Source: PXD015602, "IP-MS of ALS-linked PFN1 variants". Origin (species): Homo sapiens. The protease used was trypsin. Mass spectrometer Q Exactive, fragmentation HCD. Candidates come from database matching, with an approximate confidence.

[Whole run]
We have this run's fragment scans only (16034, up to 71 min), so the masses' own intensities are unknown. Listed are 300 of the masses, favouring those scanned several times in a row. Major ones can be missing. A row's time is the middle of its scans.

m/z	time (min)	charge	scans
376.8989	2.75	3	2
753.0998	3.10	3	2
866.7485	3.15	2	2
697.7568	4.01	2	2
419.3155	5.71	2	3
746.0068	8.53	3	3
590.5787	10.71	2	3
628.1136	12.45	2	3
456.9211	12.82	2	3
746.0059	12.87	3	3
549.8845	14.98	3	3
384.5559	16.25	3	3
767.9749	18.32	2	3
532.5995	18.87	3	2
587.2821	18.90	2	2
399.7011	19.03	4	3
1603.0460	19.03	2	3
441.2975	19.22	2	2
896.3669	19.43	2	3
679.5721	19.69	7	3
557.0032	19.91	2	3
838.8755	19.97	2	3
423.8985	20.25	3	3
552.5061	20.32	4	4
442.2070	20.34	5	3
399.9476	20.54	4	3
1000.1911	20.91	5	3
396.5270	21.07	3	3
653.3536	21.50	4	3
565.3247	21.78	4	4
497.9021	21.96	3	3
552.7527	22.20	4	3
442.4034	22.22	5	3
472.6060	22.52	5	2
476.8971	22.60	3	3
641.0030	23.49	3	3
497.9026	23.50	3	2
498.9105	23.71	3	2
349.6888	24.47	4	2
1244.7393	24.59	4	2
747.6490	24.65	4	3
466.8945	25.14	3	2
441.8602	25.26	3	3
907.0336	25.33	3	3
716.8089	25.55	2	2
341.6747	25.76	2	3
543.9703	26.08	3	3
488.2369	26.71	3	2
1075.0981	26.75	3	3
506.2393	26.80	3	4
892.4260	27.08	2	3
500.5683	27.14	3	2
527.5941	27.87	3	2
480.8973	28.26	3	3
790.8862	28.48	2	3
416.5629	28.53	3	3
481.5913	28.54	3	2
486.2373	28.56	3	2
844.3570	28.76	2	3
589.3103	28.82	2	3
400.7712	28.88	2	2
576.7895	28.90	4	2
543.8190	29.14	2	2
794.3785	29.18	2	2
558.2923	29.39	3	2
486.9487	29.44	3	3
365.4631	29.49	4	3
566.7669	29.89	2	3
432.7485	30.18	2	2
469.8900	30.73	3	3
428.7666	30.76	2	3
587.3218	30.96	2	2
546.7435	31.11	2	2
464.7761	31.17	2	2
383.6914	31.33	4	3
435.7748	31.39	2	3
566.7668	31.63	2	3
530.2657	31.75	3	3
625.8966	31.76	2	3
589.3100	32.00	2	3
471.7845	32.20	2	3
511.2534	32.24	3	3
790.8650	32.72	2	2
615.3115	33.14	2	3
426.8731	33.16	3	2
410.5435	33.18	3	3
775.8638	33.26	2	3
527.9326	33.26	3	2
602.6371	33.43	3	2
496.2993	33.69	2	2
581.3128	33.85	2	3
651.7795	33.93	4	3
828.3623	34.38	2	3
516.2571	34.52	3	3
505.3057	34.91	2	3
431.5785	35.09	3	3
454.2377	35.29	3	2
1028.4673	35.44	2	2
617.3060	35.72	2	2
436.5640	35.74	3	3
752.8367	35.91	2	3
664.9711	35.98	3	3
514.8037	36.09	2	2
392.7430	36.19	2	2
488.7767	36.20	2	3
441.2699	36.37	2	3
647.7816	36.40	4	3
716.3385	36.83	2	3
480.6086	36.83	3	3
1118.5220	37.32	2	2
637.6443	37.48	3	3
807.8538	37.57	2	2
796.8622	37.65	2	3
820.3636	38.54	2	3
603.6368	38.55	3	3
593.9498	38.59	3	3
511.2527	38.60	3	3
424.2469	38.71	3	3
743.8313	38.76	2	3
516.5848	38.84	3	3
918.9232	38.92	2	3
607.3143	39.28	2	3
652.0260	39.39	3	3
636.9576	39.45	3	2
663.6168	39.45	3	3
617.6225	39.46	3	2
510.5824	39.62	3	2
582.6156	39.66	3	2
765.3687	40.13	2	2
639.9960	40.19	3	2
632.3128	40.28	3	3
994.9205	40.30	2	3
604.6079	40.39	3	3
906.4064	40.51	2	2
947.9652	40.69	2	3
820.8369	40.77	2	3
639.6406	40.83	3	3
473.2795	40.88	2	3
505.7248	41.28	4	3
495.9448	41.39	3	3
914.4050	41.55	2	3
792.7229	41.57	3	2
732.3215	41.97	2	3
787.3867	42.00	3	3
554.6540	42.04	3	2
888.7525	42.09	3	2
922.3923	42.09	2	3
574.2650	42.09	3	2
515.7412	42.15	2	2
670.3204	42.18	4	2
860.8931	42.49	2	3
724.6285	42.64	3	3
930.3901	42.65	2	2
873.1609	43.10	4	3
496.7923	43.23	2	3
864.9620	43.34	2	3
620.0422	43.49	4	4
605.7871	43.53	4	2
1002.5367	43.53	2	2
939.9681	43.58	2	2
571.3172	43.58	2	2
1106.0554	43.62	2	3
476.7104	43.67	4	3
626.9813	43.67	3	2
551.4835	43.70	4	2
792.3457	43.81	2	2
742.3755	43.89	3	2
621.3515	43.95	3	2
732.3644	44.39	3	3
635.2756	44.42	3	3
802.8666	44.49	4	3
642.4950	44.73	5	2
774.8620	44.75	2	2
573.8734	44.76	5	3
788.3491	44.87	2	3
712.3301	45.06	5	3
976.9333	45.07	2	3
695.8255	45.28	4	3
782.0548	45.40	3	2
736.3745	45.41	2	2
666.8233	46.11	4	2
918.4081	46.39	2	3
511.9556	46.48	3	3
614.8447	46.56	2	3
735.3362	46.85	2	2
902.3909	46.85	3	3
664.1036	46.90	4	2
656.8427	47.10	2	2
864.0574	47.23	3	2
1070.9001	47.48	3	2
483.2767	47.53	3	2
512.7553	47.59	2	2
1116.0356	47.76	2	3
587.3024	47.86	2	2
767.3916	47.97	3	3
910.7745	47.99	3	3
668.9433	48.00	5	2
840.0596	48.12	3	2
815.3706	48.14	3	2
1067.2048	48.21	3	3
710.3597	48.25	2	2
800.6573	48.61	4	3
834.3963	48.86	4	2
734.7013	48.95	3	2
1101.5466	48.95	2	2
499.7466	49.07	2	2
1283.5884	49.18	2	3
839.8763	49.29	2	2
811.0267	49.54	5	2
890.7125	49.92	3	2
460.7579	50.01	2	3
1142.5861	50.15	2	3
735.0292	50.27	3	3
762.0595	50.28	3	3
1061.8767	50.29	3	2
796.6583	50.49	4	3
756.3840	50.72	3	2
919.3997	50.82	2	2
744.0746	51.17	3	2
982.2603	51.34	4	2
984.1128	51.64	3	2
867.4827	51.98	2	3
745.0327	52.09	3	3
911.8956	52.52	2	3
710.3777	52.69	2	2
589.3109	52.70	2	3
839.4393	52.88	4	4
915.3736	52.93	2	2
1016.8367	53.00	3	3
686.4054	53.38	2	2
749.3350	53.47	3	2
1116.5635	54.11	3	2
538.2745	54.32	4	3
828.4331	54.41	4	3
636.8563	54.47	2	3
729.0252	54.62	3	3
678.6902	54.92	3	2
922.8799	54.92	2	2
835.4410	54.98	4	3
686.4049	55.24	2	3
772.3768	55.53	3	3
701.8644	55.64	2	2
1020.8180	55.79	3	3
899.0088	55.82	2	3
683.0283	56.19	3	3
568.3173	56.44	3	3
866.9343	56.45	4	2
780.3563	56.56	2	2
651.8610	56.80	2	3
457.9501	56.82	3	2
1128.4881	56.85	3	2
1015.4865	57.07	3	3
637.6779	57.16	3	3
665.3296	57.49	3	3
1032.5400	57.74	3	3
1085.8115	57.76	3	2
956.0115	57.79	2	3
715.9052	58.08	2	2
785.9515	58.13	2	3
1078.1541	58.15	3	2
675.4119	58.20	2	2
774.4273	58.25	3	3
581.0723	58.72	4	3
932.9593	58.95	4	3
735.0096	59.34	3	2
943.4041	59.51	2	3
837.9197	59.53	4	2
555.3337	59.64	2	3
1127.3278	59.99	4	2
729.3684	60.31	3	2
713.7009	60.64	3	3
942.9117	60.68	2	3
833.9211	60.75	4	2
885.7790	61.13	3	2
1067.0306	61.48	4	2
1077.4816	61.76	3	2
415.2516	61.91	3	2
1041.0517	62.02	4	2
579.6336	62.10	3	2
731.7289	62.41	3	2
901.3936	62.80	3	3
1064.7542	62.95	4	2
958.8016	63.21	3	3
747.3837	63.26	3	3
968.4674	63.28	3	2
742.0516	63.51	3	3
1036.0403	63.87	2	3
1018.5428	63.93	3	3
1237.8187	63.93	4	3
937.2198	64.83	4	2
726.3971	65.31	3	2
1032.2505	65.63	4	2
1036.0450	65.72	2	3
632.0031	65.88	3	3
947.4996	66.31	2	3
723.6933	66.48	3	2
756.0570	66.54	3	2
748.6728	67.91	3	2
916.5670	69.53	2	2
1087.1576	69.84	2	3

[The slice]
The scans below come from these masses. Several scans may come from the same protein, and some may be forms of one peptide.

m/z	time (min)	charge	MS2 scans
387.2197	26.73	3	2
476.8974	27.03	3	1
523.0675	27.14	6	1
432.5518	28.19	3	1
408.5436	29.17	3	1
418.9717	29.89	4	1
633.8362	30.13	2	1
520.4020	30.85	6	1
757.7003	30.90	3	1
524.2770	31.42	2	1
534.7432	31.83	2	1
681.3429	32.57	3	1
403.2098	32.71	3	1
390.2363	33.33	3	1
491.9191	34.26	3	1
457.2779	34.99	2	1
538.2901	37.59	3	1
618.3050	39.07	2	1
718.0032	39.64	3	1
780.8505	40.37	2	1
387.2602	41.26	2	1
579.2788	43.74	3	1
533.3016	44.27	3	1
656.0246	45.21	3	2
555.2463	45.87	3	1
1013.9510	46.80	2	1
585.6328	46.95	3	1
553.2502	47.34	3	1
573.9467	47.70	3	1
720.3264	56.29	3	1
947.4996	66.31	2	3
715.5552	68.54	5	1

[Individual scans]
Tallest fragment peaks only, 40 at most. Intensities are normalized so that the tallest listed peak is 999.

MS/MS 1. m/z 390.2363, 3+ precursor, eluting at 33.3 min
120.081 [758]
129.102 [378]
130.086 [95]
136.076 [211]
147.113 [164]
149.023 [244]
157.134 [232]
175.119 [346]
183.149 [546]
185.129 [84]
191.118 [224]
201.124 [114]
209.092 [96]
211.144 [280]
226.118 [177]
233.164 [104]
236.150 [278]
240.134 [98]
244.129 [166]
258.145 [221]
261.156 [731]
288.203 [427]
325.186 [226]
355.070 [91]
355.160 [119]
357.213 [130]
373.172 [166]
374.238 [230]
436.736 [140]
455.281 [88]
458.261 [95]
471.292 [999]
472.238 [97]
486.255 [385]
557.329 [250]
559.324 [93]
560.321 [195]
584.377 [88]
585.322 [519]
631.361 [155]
Rank 1: KEDIVIPLNK
Match confidence: 0.99
From: Isoform 2 of Uncharacterized protein C9orf85 (C9orf85, Q96MD7-1)
Fragment assignments:
* 471.29 = y4
* 261.16 = y2
* 183.15 = int(IP-CO)
* 585.32 = b5
* 486.26 = b4
* 129.10 = y1-H2O
* 211.14 = int(IP)
* 236.15 = y4++
* 557.33 = a5
* 374.24 = y3
* 325.19 = int(PLN)
* 258.15 = b2
* 244.13 = y2-NH3
* 373.17 = b3
* 147.11 = y1
* 357.21 = y3-NH3
* 355.16 = b3-H2O
* 240.13 = b2-H2O
* 130.09 = y1-NH3
* 458.26 = a4
* 584.38 = y5

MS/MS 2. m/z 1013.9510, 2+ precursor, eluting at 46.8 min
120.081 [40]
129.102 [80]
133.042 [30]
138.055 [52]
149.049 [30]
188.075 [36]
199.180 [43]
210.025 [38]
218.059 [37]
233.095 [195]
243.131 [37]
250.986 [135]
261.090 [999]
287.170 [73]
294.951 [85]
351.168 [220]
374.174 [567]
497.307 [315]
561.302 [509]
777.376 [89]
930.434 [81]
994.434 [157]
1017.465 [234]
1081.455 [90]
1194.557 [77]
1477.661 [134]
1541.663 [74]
Rank 1: MELLGC[+57.0215]ELSGC[+57.0215]SEPLGM[+15.9949]K
Match confidence: 0.90
From: EGF-like repeat and discoidin I-like domain-containing protein 3 (EDIL3, O43854)
Fragment assignments:
* 261.09 = b2
* 374.17 = b3
* 561.30 = y5
* 497.31 = y5-CH4SO
* 1017.47 = y10-CH4SO
* 351.17 = y3
* 233.10 = a2
* 994.43 = y9
* 1081.46 = y10
* 777.38 = y7
* 930.43 = y9-CH4SO
* 129.10 = y1-H2O
* 1194.56 = y11
* 287.17 = y3-CH4SO
* 218.06 = int(GC[+57.0215])
* 243.13 = int(EL)
* 133.04 = C(cam) immonium

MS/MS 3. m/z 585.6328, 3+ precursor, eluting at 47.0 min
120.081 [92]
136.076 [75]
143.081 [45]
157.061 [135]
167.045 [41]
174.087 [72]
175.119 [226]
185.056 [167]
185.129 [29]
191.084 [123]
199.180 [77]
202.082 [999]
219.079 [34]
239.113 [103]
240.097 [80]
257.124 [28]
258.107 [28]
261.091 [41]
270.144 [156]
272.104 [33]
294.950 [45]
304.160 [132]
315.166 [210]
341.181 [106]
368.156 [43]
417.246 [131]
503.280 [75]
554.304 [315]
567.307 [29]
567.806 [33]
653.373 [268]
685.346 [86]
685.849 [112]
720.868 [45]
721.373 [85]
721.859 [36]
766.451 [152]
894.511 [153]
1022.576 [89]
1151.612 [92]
Rank 1: SNLASMEQQIVHLER
Match confidence: 0.99
From: Protein diaphanous homolog 2 (DIAPH2, O60879)
Fragment assignments:
* 202.08 = b2
* 554.30 = y4
* 653.37 = y5
* 175.12 = y1
* 315.17 = b3
* 185.06 = b2-NH3
* 894.51 = y7
* 766.45 = y6
* 304.16 = y2
* 417.25 = y3
* 191.08 = int(SM-CO)
* 685.85 = y11++ isotope
* 1151.61 = y9
* 1022.58 = y8
* 685.35 = y11++
* 240.10 = int(EQ-H2O)
* 503.28 = y8-NH3++
* 174.09 = a2
* 720.87 = y12++
* 261.09 = int(ME)
* 219.08 = int(SM)
* 567.81 = y9-H2O++ isotope
* 185.13 = int(LA)
* 567.31 = y9-H2O++
* 257.12 = int(QQ)
* 258.11 = int(EQ)

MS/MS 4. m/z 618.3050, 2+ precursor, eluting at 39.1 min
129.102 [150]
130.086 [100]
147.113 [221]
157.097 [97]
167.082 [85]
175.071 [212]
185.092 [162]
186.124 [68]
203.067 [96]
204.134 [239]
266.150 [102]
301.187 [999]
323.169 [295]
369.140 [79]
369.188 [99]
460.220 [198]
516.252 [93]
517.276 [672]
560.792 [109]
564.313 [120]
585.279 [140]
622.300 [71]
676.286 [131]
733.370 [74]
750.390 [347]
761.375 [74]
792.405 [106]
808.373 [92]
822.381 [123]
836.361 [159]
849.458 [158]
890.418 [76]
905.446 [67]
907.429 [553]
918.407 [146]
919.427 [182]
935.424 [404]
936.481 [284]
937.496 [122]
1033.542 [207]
Rank 1: unassigned

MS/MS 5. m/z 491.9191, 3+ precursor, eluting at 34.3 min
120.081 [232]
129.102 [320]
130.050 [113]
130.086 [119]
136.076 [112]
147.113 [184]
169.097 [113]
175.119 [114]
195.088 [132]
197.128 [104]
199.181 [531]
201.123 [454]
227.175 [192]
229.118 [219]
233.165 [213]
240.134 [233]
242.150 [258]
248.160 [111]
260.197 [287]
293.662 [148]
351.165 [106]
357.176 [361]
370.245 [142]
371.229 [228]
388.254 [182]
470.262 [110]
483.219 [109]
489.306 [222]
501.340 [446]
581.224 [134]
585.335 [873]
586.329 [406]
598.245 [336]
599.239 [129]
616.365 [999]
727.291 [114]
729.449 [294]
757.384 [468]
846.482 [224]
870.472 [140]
Rank 1: EKENDELDIQLK
Match confidence: 0.99
From: Protein diaphanous homolog 2 (DIAPH2, O60879)
Fragment assignments:
* 616.37 = y5
* 501.34 = y4
* 357.18 = int(DIQ)
* 598.25 = b5-H2O
* 129.10 = y1-H2O
* 729.45 = y6
* 260.20 = y2
* 240.13 = b2-H2O
* 371.23 = y3-NH3
* 147.11 = y1
* 388.25 = y3
* 370.25 = y3-H2O
* 130.09 = y1-NH3
* 727.29 = b6-H2O
* 470.26 = int(LDIQ)
* 483.22 = b4-H2O

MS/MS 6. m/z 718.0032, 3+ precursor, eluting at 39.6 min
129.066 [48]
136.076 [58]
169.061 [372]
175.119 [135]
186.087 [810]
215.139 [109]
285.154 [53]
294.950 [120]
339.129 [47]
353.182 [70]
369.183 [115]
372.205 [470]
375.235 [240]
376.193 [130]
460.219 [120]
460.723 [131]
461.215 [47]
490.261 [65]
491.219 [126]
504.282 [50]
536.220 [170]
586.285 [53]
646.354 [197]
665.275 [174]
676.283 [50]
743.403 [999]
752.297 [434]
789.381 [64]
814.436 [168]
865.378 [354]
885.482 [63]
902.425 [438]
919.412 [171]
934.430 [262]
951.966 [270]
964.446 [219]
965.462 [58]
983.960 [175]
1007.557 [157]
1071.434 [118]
Rank 1: GQVGGEINVEM[+15.9949]DAAPGVDLSR with a sodium ion in place of a proton (+21.982 Da) (unlocalised)
Match confidence: 0.40
From: Keratin, type I cytoskeletal 17 (KRT17, Q04695) (or a close relative), if the peptide is right
Fragment assignments:
* 743.40 = y7
* 186.09 = b2
* 372.21 = y7++
* 902.43 = y18-CH4SO++
* 169.06 = b2-NH3
* 951.97 = y19-CH4SO++
* 934.43 = y18++
* 375.24 = y3
* 646.35 = y6
* 983.96 = y19++
* 814.44 = y8
* 175.12 = y1
* 490.26 = y4
* 885.48 = y9
* 965.46 = b10-H2O
* 285.15 = b3

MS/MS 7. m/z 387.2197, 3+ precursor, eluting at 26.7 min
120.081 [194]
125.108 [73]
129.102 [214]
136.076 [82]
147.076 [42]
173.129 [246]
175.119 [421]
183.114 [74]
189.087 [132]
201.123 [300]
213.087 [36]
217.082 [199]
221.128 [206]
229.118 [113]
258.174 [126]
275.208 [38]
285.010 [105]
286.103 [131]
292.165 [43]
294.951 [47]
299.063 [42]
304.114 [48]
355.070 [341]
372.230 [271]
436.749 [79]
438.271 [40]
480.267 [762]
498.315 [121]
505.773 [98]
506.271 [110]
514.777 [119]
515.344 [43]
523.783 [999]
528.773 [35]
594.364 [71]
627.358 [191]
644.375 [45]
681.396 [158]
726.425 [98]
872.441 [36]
Rank 1: LSSEVEALRR
Match confidence: 0.99
From: Desmoplakin (DSP, P15924)
Fragment assignments:
* 523.78 = y9++
* 480.27 = y8++
* 175.12 = y1
* 201.12 = b2
* 372.23 = y6++
* 173.13 = a2
* 217.08 = int(SE)
* 627.36 = y5-NH3
* 189.09 = int(SE-CO)
* 286.10 = int(SSE-H2O)
* 258.17 = y4++
* 498.32 = y4-NH3
* 514.78 = y9-H2O++
* 229.12 = int(EV)
* 726.43 = y6-NH3
* 436.75 = y7++
* 183.11 = b2-H2O
* 304.11 = int(SSE)
* 515.34 = y4

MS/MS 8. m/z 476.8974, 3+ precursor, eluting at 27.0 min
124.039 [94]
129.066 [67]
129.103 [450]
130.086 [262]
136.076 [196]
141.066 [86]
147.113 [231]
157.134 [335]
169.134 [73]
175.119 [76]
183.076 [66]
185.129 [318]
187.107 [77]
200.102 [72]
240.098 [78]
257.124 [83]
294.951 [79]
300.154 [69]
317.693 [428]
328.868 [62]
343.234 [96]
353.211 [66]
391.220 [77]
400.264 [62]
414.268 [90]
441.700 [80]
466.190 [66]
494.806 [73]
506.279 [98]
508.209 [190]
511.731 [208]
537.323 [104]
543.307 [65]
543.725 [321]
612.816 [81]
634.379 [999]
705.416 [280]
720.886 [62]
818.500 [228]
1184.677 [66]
Rank 1: GM[+15.9949]HYLHMEAPVK
Match confidence: 0.65
Alternative assignments: GMHYLHM[+15.9949]EAPVK - 0.20
From: Mitogen-activated protein kinase kinase kinase 20 (MAP3K20, Q9NYL2)
Fragment assignments (first sequence):
* 129.10 = y1-H2O
* 543.73 = b9++
* 130.09 = y1-NH3
* 147.11 = y1
* 136.08 = Y immonium
* 508.21 = b8++
* 343.23 = y3
* 414.27 = y4
* 141.07 = b2-CH4SO
* 612.82 = y10++
* 543.31 = y5

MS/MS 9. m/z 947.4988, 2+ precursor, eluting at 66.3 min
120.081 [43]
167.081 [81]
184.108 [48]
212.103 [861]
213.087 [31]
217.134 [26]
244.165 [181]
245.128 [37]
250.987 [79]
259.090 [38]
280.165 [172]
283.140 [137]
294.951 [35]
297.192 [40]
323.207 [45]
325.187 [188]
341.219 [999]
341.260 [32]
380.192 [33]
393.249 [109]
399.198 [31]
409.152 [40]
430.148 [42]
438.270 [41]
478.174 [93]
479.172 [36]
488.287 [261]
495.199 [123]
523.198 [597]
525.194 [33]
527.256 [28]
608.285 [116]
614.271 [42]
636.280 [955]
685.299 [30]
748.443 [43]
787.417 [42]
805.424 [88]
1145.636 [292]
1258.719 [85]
Rank 1: C[+39.9949]PAPNLLGGPSVFIFPPK
Match confidence: 0.35
Fragment assignments:
* 341.22 = y3
* 636.28 = b6
* 212.10 = int(PN)
* 523.20 = b5
* 1145.64 = y11
* 488.29 = y4
* 325.19 = int(PNL)
* 244.17 = y2
* 283.14 = int(APN)
* 495.20 = a5
* 608.29 = a6
* 1258.72 = y12
* 184.11 = int(PN-CO)
* 323.21 = y3-H2O
* 120.08 = F immonium
* 748.44 = y6
* 438.27 = int(PNLL)
* 409.15 = b4
* 245.13 = int(FP)
* 380.19 = int(PAPN)
* 217.13 = int(FP-CO)

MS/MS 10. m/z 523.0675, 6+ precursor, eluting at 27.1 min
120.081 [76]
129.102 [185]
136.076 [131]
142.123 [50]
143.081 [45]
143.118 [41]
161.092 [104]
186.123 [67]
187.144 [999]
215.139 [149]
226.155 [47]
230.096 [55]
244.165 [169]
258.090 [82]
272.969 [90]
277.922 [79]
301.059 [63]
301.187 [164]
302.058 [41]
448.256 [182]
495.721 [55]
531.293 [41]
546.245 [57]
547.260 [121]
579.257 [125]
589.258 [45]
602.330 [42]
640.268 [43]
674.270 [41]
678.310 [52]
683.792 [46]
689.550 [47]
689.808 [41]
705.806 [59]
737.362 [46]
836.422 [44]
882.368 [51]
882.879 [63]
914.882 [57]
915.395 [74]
Rank 1: TLTSGGHAEHEGKPYC[+57.0215]NHPC[+57.0215]YAAM[+15.9949]FGPK
Match confidence: 0.90
From: Cysteine-rich protein 1 (CRIP1, P50238)
Fragment assignments:
* 187.14 = a2
* 129.10 = y1-H2O
* 448.26 = y4
* 244.17 = y2
* 301.19 = y3
* 215.14 = b2
* 136.08 = Y immonium
* 579.26 = y10++
* 547.26 = y10-CH4SO++
* 258.09 = int(PC[+57.0215])
* 120.08 = F immonium
* 186.12 = int(GK)
* 882.88 = y15-CH4SO++
* 914.88 = y15++
* 230.10 = int(PC[+57.0215]-CO)
* 226.16 = y2-H2O
* 737.36 = y7
* 589.26 = b12++
* 143.08 = int(AA)
* 602.33 = y6-CH4SO
* 531.29 = y5-CH4SO

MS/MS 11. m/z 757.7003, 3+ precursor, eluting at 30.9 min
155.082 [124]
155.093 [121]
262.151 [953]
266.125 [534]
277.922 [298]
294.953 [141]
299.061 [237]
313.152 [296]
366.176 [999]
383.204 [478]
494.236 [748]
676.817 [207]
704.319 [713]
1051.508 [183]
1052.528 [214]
Rank 1: DLHQPNTIPGM[+15.9949]PLHPETDSR
Match confidence: 0.90
From: Mitogen-activated protein kinase kinase kinase 20 (MAP3K20, Q9NYL2)
Fragment assignments:
* 366.18 = b3
* 262.15 = y2
* 494.24 = b4
* 704.32 = y6
* 266.13 = int(HQ)
* 313.15 = int(PNT)
* 676.82 = y12++
* 1051.51 = y9
* 155.08 = int(PG)

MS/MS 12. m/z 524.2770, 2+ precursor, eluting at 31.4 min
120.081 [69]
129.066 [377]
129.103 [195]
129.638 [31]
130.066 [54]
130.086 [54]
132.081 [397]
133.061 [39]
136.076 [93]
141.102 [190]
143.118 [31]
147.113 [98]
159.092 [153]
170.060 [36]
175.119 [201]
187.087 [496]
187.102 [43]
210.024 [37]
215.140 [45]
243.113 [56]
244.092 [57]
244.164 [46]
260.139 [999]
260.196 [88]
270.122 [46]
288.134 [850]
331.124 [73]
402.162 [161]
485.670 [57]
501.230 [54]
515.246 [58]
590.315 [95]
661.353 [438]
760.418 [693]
Rank 1: TWVASNEIK
Match confidence: 0.99
From: CCR4-NOT transcription complex subunit 3 (CNOT3, O75175)
Fragment assignments:
* 260.14 = a2
* 288.13 = b2
* 760.42 = y7
* 661.35 = y6
* 129.10 = y1-H2O
* 402.16 = int(ASNE)
* 159.09 = W immonium
* 147.11 = y1
* 590.32 = y5
* 260.20 = y2
* 331.12 = int(SNE)
* 244.09 = int(NE)
* 130.09 = y1-NH3
* 270.12 = b2-H2O

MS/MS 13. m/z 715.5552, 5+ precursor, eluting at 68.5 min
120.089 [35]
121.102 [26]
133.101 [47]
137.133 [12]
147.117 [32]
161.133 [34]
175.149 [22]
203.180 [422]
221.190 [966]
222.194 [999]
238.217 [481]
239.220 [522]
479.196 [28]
Rank 1: none found

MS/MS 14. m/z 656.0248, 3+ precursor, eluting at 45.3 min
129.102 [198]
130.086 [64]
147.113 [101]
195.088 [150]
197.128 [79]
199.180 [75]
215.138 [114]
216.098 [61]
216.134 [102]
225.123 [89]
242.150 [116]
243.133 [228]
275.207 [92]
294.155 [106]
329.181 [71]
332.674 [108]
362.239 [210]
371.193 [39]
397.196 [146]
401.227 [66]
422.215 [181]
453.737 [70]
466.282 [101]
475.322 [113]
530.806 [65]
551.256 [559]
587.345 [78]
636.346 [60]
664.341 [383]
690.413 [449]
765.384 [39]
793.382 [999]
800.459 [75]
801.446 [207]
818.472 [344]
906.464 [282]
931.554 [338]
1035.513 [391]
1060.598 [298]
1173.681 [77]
Rank 1: HGVQELEIELQSQLSKK
Match confidence: 0.99
From: Keratin, type I cytoskeletal 9 (KRT9, P35527) (or a close relative)
Fragment assignments:
* 793.38 = b7
* 551.26 = b5
* 690.41 = y6
* 1035.51 = b9
* 664.34 = b6
* 818.47 = y7
* 931.55 = y8
* 1060.60 = y9
* 906.46 = b8
* 243.13 = int(EL)
* 362.24 = y3
* 801.45 = y7-NH3
* 129.10 = y1-H2O
* 422.22 = b4
* 195.09 = b2
* 397.20 = b7++
* 242.15 = int(LQ)
* 215.14 = int(EL-CO)
* 475.32 = y4
* 332.67 = b6++
* 294.16 = b3
* 216.13 = int(SK)
* 147.11 = y1
* 466.28 = y8++
* 275.21 = y2
* 225.12 = int(EL-H2O)
* 587.35 = y10++
* 1173.68 = y10
* 800.46 = y7-H2O
* 329.18 = int(LQS)
* 453.74 = b8++
* 401.23 = y7-NH3++
* 530.81 = y9++
* 130.09 = y1-NH3
* 216.10 = int(QS)
* 636.35 = a6
* 765.38 = a7
* 371.19 = int(QEL)

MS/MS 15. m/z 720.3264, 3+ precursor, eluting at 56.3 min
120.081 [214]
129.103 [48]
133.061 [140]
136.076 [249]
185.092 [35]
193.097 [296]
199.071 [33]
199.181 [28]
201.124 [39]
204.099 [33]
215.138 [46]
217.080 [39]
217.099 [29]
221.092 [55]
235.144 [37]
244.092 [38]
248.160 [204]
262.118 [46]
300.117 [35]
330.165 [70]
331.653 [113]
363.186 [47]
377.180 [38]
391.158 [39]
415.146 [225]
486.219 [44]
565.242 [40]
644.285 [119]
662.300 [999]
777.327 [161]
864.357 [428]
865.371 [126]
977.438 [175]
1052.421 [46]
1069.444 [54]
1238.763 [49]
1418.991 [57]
Rank 1: GYFNEELSEILSDPSDDTK
Match confidence: 0.99
From: Desmoplakin (DSP, P15924)
Fragment assignments:
* 662.30 = y6
* 864.36 = y8
* 193.10 = a2
* 136.08 = Y immonium
* 415.15 = int(DPSD)
* 120.08 = F immonium
* 248.16 = y2
* 977.44 = y9
* 777.33 = y7
* 644.29 = y6-H2O
* 331.65 = y6++
* 330.17 = int(ELS)
* 221.09 = b2
* 1069.44 = b9
* 129.10 = y1-H2O
* 363.19 = y3
* 1052.42 = b9-NH3
* 262.12 = int(FN)
* 486.22 = int(NEEL)
* 565.24 = y5
* 391.16 = int(FNE)
* 201.12 = int(LS)
* 217.08 = int(SE)
* 244.09 = int(NE)
* 300.12 = int(SDP)
* 185.09 = int(PS)
* 199.07 = int(SE-H2O)

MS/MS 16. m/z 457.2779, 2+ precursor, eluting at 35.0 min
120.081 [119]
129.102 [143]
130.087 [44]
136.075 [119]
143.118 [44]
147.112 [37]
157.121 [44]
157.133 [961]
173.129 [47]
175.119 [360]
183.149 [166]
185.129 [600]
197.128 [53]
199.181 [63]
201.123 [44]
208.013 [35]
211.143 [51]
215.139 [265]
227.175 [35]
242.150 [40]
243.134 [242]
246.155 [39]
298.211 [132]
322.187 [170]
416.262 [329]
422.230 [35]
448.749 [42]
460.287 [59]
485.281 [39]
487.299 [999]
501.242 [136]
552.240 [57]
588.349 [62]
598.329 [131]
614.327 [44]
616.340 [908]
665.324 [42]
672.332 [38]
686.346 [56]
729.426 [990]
Rank 1: ALLEAGLAR
Match confidence: 0.99
From: Phosphatidylglycerophosphatase and protein-tyrosine phosphatase 1 (PTPMT1, Q8WUK0)
Fragment assignments:
* 487.30 = y5
* 729.43 = y7
* 157.13 = a2
* 616.34 = y6
* 185.13 = b2
* 175.12 = y1
* 416.26 = y4
* 215.14 = int(LE-CO)
* 243.13 = int(LE)
* 298.21 = b3
* 598.33 = y6-H2O
* 199.18 = int(LL-CO)
* 242.15 = int(AGL)
* 246.16 = y2
* 227.18 = int(LL)

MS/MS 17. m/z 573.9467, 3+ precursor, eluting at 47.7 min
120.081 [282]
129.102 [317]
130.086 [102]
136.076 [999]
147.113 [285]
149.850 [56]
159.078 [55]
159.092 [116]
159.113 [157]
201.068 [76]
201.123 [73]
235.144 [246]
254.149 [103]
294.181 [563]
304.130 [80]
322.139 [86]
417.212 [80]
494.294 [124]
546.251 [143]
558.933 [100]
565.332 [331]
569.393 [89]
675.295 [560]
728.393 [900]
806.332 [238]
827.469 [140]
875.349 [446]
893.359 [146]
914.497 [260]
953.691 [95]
Rank 1: KGDSSAEMSVYASLFK
Match confidence: 0.99
From: Mitogen-activated protein kinase kinase kinase 20 (MAP3K20, Q9NYL2)
Fragment assignments:
* 136.08 = Y immonium
* 728.39 = y6
* 294.18 = y2
* 675.30 = b7
* 875.35 = b9-H2O
* 565.33 = y5
* 129.10 = y1-H2O
* 147.11 = y1
* 120.08 = F immonium
* 914.50 = y8
* 806.33 = b8
* 893.36 = b9
* 546.25 = b6
* 827.47 = y7
* 494.29 = y4
* 130.09 = y1-NH3
* 322.14 = int(YAS)
* 304.13 = int(YAS-H2O)
* 201.12 = int(SL)
* 159.08 = int(SA)

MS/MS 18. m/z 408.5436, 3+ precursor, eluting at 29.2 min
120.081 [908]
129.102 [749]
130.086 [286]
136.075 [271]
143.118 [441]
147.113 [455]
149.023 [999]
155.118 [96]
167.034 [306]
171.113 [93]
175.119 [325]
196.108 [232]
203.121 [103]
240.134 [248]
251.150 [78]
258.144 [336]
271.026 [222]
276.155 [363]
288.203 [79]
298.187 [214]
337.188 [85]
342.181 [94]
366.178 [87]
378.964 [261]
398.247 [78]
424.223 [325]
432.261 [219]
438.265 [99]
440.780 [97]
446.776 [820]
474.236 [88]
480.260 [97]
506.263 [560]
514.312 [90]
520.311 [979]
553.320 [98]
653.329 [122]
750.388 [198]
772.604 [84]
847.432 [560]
Rank 1: M[+15.9949]TKPPFVMEK
Match confidence: 0.99
From: Mitogen-activated protein kinase kinase kinase 20 (MAP3K20, Q9NYL2)
Fragment assignments:
* 120.08 = F immonium
* 129.10 = y1-H2O
* 506.26 = y4
* 847.43 = y7
* 147.11 = y1
* 276.16 = y2
* 258.14 = y2-H2O
* 424.22 = y7++
* 130.09 = y1-NH3
* 750.39 = y6
* 653.33 = y5
* 342.18 = int(PPF)
* 474.24 = b4

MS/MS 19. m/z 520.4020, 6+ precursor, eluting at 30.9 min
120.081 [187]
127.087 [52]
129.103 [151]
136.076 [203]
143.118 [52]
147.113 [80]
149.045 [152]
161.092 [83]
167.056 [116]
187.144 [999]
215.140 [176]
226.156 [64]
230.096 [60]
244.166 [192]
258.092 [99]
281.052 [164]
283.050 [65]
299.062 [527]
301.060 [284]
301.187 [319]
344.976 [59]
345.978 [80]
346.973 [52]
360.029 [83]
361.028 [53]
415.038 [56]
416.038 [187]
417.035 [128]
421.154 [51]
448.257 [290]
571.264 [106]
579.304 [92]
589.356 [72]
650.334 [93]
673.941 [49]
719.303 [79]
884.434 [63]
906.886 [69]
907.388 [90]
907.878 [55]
Compared with scan 10, this peptide measures about 15.99 Da lighter. Shared peaks include scan 10's b2, y2, y3 and y4. Moved by the same mass, divided by the ion's charge: that scan's y10++ to 571.26, y15++ to 906.89.
Rank 1: TLTSGGHAEHEGKPYC[+57.0215]NHPC[+57.0215]YAAMFGPK
Match confidence: 0.90
From: Cysteine-rich protein 1 (CRIP1, P50238)
Fragment assignments:
* 187.14 = a2
* 301.19 = y3
* 448.26 = y4
* 136.08 = Y immonium
* 244.17 = y2
* 120.08 = F immonium
* 215.14 = b2
* 129.10 = y1-H2O
* 571.26 = y10++
* 258.09 = int(PC[+57.0215])
* 650.33 = y6
* 907.39 = y15++ isotope
* 147.11 = y1
* 906.89 = y15++
* 226.16 = y2-H2O
* 884.43 = y8
* 230.10 = int(PC[+57.0215]-CO)
* 421.15 = int(PYC[+57.0215])

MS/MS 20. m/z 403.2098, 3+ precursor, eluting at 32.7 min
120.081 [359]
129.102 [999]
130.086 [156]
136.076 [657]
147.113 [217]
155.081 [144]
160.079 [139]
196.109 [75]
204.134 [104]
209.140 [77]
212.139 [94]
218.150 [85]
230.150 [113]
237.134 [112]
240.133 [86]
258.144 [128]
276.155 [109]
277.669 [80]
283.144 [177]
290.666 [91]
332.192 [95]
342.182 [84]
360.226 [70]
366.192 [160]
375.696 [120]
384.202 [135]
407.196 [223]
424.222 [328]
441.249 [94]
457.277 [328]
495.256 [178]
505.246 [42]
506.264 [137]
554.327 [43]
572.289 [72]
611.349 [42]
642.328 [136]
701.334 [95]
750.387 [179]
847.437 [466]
Relative to scan 18, this peptide measures about 16.00 Da lighter. Recurring here: that scan's y1, y2, y4, y6, y7 and y7++.
Rank 1: MTKPPFVMEK
Match confidence: 0.90
From: Mitogen-activated protein kinase kinase kinase 20 (MAP3K20, Q9NYL2)
Fragment assignments:
* 129.10 = y1-H2O
* 847.44 = y7
* 120.08 = F immonium
* 424.22 = y7++
* 407.20 = y3
* 147.11 = y1
* 750.39 = y6
* 130.09 = y1-NH3
* 506.26 = y4
* 258.14 = y2-H2O
* 375.70 = y6++
* 276.16 = y2
* 701.33 = int(PPFVME)
* 441.25 = int(PPFV)
* 342.18 = int(PPF)
* 572.29 = int(PPFVM)

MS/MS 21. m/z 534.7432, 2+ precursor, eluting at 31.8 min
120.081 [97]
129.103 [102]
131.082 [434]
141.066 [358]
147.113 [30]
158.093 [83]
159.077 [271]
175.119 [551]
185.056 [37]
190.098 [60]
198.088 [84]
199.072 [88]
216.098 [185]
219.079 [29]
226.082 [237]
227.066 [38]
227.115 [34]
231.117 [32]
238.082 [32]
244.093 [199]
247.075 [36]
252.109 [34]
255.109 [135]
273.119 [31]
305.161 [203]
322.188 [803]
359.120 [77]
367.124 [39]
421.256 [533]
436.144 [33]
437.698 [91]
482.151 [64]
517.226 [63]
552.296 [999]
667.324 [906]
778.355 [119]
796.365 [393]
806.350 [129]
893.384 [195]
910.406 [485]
Rank 1: GTNEDMVFR
Match confidence: 0.99
From: EGF-like repeat and discoidin I-like domain-containing protein 3 (EDIL3, O43854)
Fragment assignments:
* 552.30 = y4
* 667.32 = y5
* 322.19 = y2
* 175.12 = y1
* 421.26 = y3
* 910.41 = y7
* 131.08 = a2
* 796.37 = y6
* 141.07 = b2-H2O
* 159.08 = b2
* 226.08 = int(NE-H2O)
* 305.16 = y2-NH3
* 244.09 = int(NE)
* 893.38 = y7-NH3
* 216.10 = int(TN)
* 255.11 = b3-H2O
* 778.36 = y6-H2O
* 120.08 = F immonium
* 198.09 = int(TN-H2O)
* 158.09 = y1-NH3
* 359.12 = int(NED)
* 247.08 = int(DM)
* 231.12 = int(MV)
* 273.12 = b3
* 219.08 = int(DM-CO)

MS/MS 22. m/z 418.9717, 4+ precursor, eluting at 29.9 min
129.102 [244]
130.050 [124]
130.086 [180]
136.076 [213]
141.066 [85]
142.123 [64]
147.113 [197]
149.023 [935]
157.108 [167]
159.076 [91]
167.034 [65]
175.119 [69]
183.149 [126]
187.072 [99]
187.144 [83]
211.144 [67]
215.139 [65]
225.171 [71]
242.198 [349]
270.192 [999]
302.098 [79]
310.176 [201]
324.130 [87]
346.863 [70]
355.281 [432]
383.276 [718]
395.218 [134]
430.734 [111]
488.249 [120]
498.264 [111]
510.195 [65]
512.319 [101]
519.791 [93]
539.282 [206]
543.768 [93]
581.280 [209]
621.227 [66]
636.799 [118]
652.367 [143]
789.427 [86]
Rank 1: RLLEGEDAHLTQYK
Match confidence: 0.99
From: Keratin, type I cytoskeletal 17 (KRT17, Q04695) (or a close relative)
Fragment assignments:
* 270.19 = b2
* 383.28 = b3
* 355.28 = a3
* 242.20 = a2
* 129.10 = y1-H2O
* 136.08 = Y immonium
* 581.28 = y10++
* 539.28 = y4
* 310.18 = y2
* 147.11 = y1
* 130.09 = y1-NH3
* 652.37 = y5
* 395.22 = y6++
* 488.25 = y8++
* 636.80 = y11-H2O++
* 430.73 = y7++
* 512.32 = b4
* 187.07 = int(EG)
* 543.77 = y9-H2O++
* 159.08 = int(EG-CO)
* 324.13 = int(DAH)
* 789.43 = y6
* 187.14 = int(LT-CO)
* 302.10 = int(GED)
* 215.14 = int(LT)

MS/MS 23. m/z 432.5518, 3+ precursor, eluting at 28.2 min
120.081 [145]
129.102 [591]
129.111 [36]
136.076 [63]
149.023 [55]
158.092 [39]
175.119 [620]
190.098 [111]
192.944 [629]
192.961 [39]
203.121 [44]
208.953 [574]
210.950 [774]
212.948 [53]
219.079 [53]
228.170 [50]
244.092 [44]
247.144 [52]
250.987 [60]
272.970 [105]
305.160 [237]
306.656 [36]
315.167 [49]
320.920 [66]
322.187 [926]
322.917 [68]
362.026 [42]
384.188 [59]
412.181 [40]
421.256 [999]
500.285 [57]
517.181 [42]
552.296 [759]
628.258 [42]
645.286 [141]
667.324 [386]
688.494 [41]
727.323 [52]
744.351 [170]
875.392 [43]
Compared with scan 21, this peptide measures about 227.16 Da heavier. Recurring here: scan 21's y1, y2, y3, y4 and y5. Shifted by that mass: that scan's b3 to 500.29 (b5 here).
Rank 1: VKGTNEDMVFR
Match confidence: 0.98
From: EGF-like repeat and discoidin I-like domain-containing protein 3 (EDIL3, O43854)
Fragment assignments:
* 421.26 = y3
* 322.19 = y2
* 552.30 = y4
* 175.12 = y1
* 667.32 = y5
* 305.16 = y2-NH3
* 744.35 = b7
* 120.08 = F immonium
* 500.29 = b5
* 247.14 = int(VF)
* 727.32 = b7-NH3
* 228.17 = b2
* 315.17 = b6++
* 244.09 = int(NE)
* 875.39 = b8
* 158.09 = y1-NH3
* 306.66 = b6-NH3++

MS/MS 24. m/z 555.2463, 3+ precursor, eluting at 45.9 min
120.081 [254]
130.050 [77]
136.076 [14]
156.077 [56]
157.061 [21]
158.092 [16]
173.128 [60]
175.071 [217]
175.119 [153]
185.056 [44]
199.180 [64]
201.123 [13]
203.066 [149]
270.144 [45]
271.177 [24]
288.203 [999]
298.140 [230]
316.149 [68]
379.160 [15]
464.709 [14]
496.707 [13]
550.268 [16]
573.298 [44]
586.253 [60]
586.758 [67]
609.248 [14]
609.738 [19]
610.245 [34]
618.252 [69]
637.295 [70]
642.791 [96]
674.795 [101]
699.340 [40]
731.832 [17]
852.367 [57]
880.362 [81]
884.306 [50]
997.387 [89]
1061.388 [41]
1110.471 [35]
Rank 1: DSLLQDGEFSM[+15.9949]DLR, carrying a sodium ion in place of a proton (+21.982 Da) at an undetermined site
Match confidence: 0.90
From: Profilin-1 (PFN1, P07737)
Fragment assignments:
* 288.20 = y2
* 120.08 = F immonium
* 298.14 = b3-H2O
* 175.07 = a2
* 175.12 = y1
* 203.07 = b2
* 674.80 = y11++
* 642.79 = y11-CH4SO++
* 880.36 = b8
* 637.30 = y5
* 618.25 = y10++
* 316.15 = b3
* 586.76 = y10-CH4SO++ isotope
* 586.25 = y10-CH4SO++
* 173.13 = int(SL-CO)
* 852.37 = a8
* 573.30 = y5-CH4SO
* 185.06 = b2-H2O
* 271.18 = y2-NH3
* 609.74 = y10-NH3++
* 158.09 = y1-NH3
* 550.27 = y4
* 609.25 = y10-H2O++
* 464.71 = y8-CH4SO++
* 201.12 = int(SL)
* 496.71 = y8++

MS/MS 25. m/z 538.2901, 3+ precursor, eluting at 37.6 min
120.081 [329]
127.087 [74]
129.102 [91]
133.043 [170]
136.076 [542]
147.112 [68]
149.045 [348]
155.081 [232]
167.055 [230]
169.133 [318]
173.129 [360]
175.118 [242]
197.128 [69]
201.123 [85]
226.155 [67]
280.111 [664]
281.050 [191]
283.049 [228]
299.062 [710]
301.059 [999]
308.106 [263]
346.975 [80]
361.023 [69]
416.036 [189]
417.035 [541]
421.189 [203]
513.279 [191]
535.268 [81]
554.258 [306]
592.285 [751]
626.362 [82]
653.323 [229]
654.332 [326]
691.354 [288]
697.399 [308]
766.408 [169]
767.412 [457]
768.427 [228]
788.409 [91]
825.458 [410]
Rank 1: RLQDLAAGPVGSLC[+57.0215]R
Match confidence: 0.99
From: Protein NCBP2AS2 (NCBP2AS2, Q69YL0)
Fragment assignments:
* 592.29 = y5
* 825.46 = b8
* 697.40 = b6
* 691.35 = y6
* 175.12 = y1
* 768.43 = b7
* 513.28 = b4
* 133.04 = C(cam) immonium
* 788.41 = y7
* 626.36 = b5
* 535.27 = y4
* 127.09 = b2-NH3++
Further peaks fit a co-eluting peptide: C[+57.0215]FLVYSER (2+, m/z 537.26): b2 308.11, b3 421.19, y4 554.26, y5 653.32, y6 766.41

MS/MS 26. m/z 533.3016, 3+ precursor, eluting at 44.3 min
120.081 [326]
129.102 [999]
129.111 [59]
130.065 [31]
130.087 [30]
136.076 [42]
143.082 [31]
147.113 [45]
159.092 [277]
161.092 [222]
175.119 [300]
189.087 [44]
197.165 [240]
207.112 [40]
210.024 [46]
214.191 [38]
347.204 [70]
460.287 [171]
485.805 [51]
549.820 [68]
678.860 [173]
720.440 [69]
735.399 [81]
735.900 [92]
Rank 1: KIEEIKDFLLTAR, carrying a sodium ion in place of a proton (+21.982 Da) at an undetermined site
Match confidence: 0.90
From: Large ribosomal subunit protein eL38 (RPL38, P63173)
Fragment assignments:
* 120.08 = F immonium
* 175.12 = y1
* 678.86 = y11++
* 460.29 = y4
* 735.90 = y12++ isotope
* 735.40 = y12++
* 347.20 = y3
* 720.44 = y6
* 549.82 = y9++
* 214.19 = a2

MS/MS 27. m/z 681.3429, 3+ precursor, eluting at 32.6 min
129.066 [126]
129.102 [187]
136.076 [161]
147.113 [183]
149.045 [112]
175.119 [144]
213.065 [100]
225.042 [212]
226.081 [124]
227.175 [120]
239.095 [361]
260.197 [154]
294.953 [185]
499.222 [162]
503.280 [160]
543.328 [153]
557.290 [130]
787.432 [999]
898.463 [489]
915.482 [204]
Rank 1: QNEKEEQQLQGNINELK
Match confidence: 0.90
From: Early endosome antigen 1 (EEA1, Q15075)
Fragment assignments:
* 787.43 = y7
* 898.46 = y8-NH3
* 915.48 = y8
* 129.10 = y1-H2O
* 147.11 = y1
* 503.28 = y4
* 260.20 = y2
* 226.08 = b2-NH3

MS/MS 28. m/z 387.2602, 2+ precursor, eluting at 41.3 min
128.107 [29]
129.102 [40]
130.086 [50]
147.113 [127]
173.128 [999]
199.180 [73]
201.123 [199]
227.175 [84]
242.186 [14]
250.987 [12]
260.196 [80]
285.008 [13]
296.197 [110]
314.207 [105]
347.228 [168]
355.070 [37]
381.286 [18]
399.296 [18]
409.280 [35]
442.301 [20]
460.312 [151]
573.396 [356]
Rank 1: SLLLSIK
Match confidence: 0.99
From: Keratin, type I cytoskeletal 9 (KRT9, P35527) (or a close relative)
Fragment assignments:
* 173.13 = a2
* 573.40 = y5
* 201.12 = b2
* 347.23 = y3
* 460.31 = y4
* 147.11 = y1
* 296.20 = b3-H2O
* 314.21 = b3
* 227.18 = int(LL)
* 260.20 = y2
* 199.18 = int(LL-CO)
* 130.09 = y1-NH3
* 129.10 = y1-H2O
* 409.28 = b4-H2O
* 442.30 = y4-H2O
* 242.19 = y2-H2O

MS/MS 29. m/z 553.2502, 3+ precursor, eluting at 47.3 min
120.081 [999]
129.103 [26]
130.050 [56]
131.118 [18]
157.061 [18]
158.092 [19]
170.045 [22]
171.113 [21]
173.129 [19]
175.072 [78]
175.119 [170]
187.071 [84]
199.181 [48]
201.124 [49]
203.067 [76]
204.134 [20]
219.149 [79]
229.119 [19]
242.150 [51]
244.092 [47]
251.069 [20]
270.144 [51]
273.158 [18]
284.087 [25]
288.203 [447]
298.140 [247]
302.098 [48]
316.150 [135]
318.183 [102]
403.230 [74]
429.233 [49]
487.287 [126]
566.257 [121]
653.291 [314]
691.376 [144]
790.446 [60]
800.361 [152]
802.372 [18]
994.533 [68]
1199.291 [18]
Compared with scan 24, this peptide measures about 5.99 Da lighter. Recurring here: that scan's b2, b3, y1 and y2.
Rank 1: DSLLQDGEFSM[+31.9898]DLR
Match confidence: 0.90
From: Profilin-1 (PFN1, P07737)
Fragment assignments:
* 120.08 = F immonium
* 288.20 = y2
* 653.29 = y5
* 298.14 = b3-H2O
* 175.12 = y1
* 800.36 = y6
* 316.15 = b3
* 566.26 = y4
* 187.07 = int(GE)
* 175.07 = a2
* 203.07 = b2
* 403.23 = y3
* 242.15 = int(LQ)
* 429.23 = b4
* 201.12 = int(SL)
* 302.10 = int(DGE)
* 244.09 = int(QD)
* 284.09 = int(DGE-H2O)
* 251.07 = int(SM[+31.9898])
* 173.13 = int(SL-CO)
* 158.09 = y1-NH3
* 229.12 = int(DL)

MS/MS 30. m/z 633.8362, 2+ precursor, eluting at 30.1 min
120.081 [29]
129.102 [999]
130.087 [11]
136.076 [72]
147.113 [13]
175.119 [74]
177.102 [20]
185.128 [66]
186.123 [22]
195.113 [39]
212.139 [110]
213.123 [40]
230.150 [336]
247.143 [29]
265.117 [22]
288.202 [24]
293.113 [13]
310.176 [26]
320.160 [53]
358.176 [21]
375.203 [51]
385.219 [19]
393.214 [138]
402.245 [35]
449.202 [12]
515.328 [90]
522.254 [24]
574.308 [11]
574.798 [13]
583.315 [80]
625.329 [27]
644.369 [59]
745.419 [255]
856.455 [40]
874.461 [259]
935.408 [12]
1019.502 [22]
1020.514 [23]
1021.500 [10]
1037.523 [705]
Rank 1: TKYETELNLR
Match confidence: 0.99
From: Keratin, type I cytoskeletal 14 (KRT14, P02533) (or a close relative)
Fragment assignments:
* 1037.52 = y8
* 230.15 = b2
* 874.46 = y7
* 745.42 = y6
* 393.21 = b3
* 212.14 = b2-H2O
* 515.33 = y4
* 583.32 = y9++
* 175.12 = y1
* 136.08 = Y immonium
* 644.37 = y5
* 375.20 = b3-H2O
* 213.12 = b2-NH3
* 856.46 = y7-H2O
* 402.25 = y3
* 625.33 = precursor-NH3++
* 288.20 = y2
* 522.25 = b4
* 265.12 = int(YE-CO)
* 385.22 = y3-NH3
* 293.11 = int(YE)
* 574.80 = y9-NH3++
* 574.31 = y9-H2O++

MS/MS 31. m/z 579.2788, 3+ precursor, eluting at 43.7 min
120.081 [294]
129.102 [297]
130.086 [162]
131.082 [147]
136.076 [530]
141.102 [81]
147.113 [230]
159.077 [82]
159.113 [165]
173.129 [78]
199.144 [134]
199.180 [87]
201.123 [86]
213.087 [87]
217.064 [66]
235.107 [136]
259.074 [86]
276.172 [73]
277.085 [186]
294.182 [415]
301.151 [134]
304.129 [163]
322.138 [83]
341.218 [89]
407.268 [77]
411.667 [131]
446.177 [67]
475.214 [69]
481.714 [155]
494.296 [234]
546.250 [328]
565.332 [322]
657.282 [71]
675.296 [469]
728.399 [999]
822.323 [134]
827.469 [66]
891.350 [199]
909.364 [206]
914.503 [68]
Relative to scan 17, the neutral mass is about 16.00 Da heavier. Recurring here: scan 17's b7, y1, y2, y4, y5, y6, y7 and y8. Moved by the same mass: scan 17's b8 to 822.32, b9 to 909.36.
Rank 1: KGDSSAEM[+15.9949]SVYASLFK
Match confidence: 0.99
From: Mitogen-activated protein kinase kinase kinase 20 (MAP3K20, Q9NYL2)
Fragment assignments:
* 728.40 = y6
* 136.08 = Y immonium
* 675.30 = b7
* 294.18 = y2
* 546.25 = b6
* 565.33 = y5
* 129.10 = y1-H2O
* 120.08 = F immonium
* 494.30 = y4
* 147.11 = y1
* 909.36 = b9
* 891.35 = b9-H2O
* 277.09 = int(EM[+15.9949])
* 304.13 = int(YAS-H2O)
* 130.09 = y1-NH3
* 131.08 = int(SA-CO)
* 235.11 = int(YA)
* 301.15 = b3
* 822.32 = b8
* 411.67 = b8++
* 259.07 = int(EM[+15.9949]-H2O)
* 201.12 = int(SL)
* 322.14 = int(YAS)
* 159.08 = int(SA)
* 173.13 = int(SL-CO)
* 407.27 = y3
* 276.17 = y2-H2O
* 657.28 = b7-H2O
* 475.21 = b5
* 914.50 = y8
* 446.18 = b9-H2O++
* 827.47 = y7

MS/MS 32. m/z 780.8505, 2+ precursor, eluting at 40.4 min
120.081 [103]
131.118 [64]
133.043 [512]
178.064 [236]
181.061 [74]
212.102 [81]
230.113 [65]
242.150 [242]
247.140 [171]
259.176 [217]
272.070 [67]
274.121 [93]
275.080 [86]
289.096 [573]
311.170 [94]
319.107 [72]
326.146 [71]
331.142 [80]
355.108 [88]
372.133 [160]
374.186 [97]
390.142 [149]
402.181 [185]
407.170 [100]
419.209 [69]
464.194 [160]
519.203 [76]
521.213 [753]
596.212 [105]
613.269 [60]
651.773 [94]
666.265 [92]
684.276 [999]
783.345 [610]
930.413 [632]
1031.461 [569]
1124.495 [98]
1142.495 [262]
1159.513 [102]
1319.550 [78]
Rank 1: unknown

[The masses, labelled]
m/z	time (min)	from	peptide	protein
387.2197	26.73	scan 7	LSSEVEALRR	DSP
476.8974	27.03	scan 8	GM[+15.9949]HYLHMEAPVK (site uncertain)	MAP3K20
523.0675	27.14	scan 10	TLTSGGHAEHEGKPYC[+57.0215]NHPC[+57.0215]YAAM[+15.9949]FGPK	CRIP1
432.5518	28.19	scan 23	VKGTNEDMVFR	EDIL3
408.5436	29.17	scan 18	M[+15.9949]TKPPFVMEK	MAP3K20
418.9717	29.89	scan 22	RLLEGEDAHLTQYK	KRT17 (or a close relative)
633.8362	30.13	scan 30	TKYETELNLR	KRT14 (or a close relative)
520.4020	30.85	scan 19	TLTSGGHAEHEGKPYC[+57.0215]NHPC[+57.0215]YAAMFGPK	CRIP1
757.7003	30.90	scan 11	DLHQPNTIPGM[+15.9949]PLHPETDSR	MAP3K20
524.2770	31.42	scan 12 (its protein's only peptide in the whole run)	TWVASNEIK	CNOT3 (rests on one peptide)
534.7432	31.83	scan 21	GTNEDMVFR	EDIL3
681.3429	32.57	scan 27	QNEKEEQQLQGNINELK	EEA1
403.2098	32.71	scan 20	MTKPPFVMEK	MAP3K20
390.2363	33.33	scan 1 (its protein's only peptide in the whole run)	KEDIVIPLNK	C9orf85 (rests on one peptide)
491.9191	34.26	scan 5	EKENDELDIQLK	DIAPH2
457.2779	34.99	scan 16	ALLEAGLAR	PTPMT1
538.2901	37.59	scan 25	RLQDLAAGPVGSLC[+57.0215]R	NCBP2AS2
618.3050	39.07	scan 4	unknown	-
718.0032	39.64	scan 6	GQVGGEINVEM[+15.9949]DAAPGVDLSR with a sodium ion in place of a proton (+21.982 Da) (unlocalised) (only a guess)	KRT17 (or a close relative), if the peptide is right
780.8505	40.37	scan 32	unknown	-
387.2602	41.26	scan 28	SLLLSIK	KRT9 (or a close relative)
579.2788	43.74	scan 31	KGDSSAEM[+15.9949]SVYASLFK	MAP3K20
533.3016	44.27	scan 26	KIEEIKDFLLTAR, carrying a sodium ion in place of a proton (+21.982 Da) at an undetermined site	RPL38
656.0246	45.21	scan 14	HGVQELEIELQSQLSKK	KRT9 (or a close relative)
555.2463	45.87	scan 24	DSLLQDGEFSM[+15.9949]DLR + a sodium ion in place of a proton (+21.982 Da) (site open)	PFN1
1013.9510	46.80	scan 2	MELLGC[+57.0215]ELSGC[+57.0215]SEPLGM[+15.9949]K	EDIL3
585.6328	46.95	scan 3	SNLASMEQQIVHLER	DIAPH2
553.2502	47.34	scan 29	DSLLQDGEFSM[+31.9898]DLR	PFN1
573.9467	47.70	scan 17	KGDSSAEMSVYASLFK	MAP3K20
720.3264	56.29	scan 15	GYFNEELSEILSDPSDDTK	DSP
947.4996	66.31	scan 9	C[+39.9949]PAPNLLGGPSVFIFPPK (only a guess)	-
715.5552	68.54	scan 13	unknown	-

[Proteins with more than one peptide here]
- Scans 2, 21 and 23: 3 peptides of EGF-like repeat and discoidin I-like domain-containing protein 3 (EDIL3, O43854). These scans cover residues 262-272 and 309-326 of its 480 residues.
- Scans 3 and 5: 2 peptides of Protein diaphanous homolog 2 (DIAPH2, O60879). These scans cover residues 367-378 and 914-928 of its 1101 residues.
- Scans 7 and 15: 2 peptides of Desmoplakin (DSP, P15924). These scans cover residues 1657-1666 and 2395-2413 of its 2871 residues.
- Scans 8, 11, 17, 18, 20 and 31: 4 peptides of Mitogen-activated protein kinase kinase kinase 20 (MAP3K20, Q9NYL2). These scans cover residues 117-128, 354-369, 490-499 and 736-755 of its 800 residues.
- Scans 14 and 28: 2 peptides of Keratin, type I cytoskeletal 9 (KRT9, P35527). These scans cover residues 375-391 and 438-444 of its 623 residues. 1 of the peptides could also come from a close relative.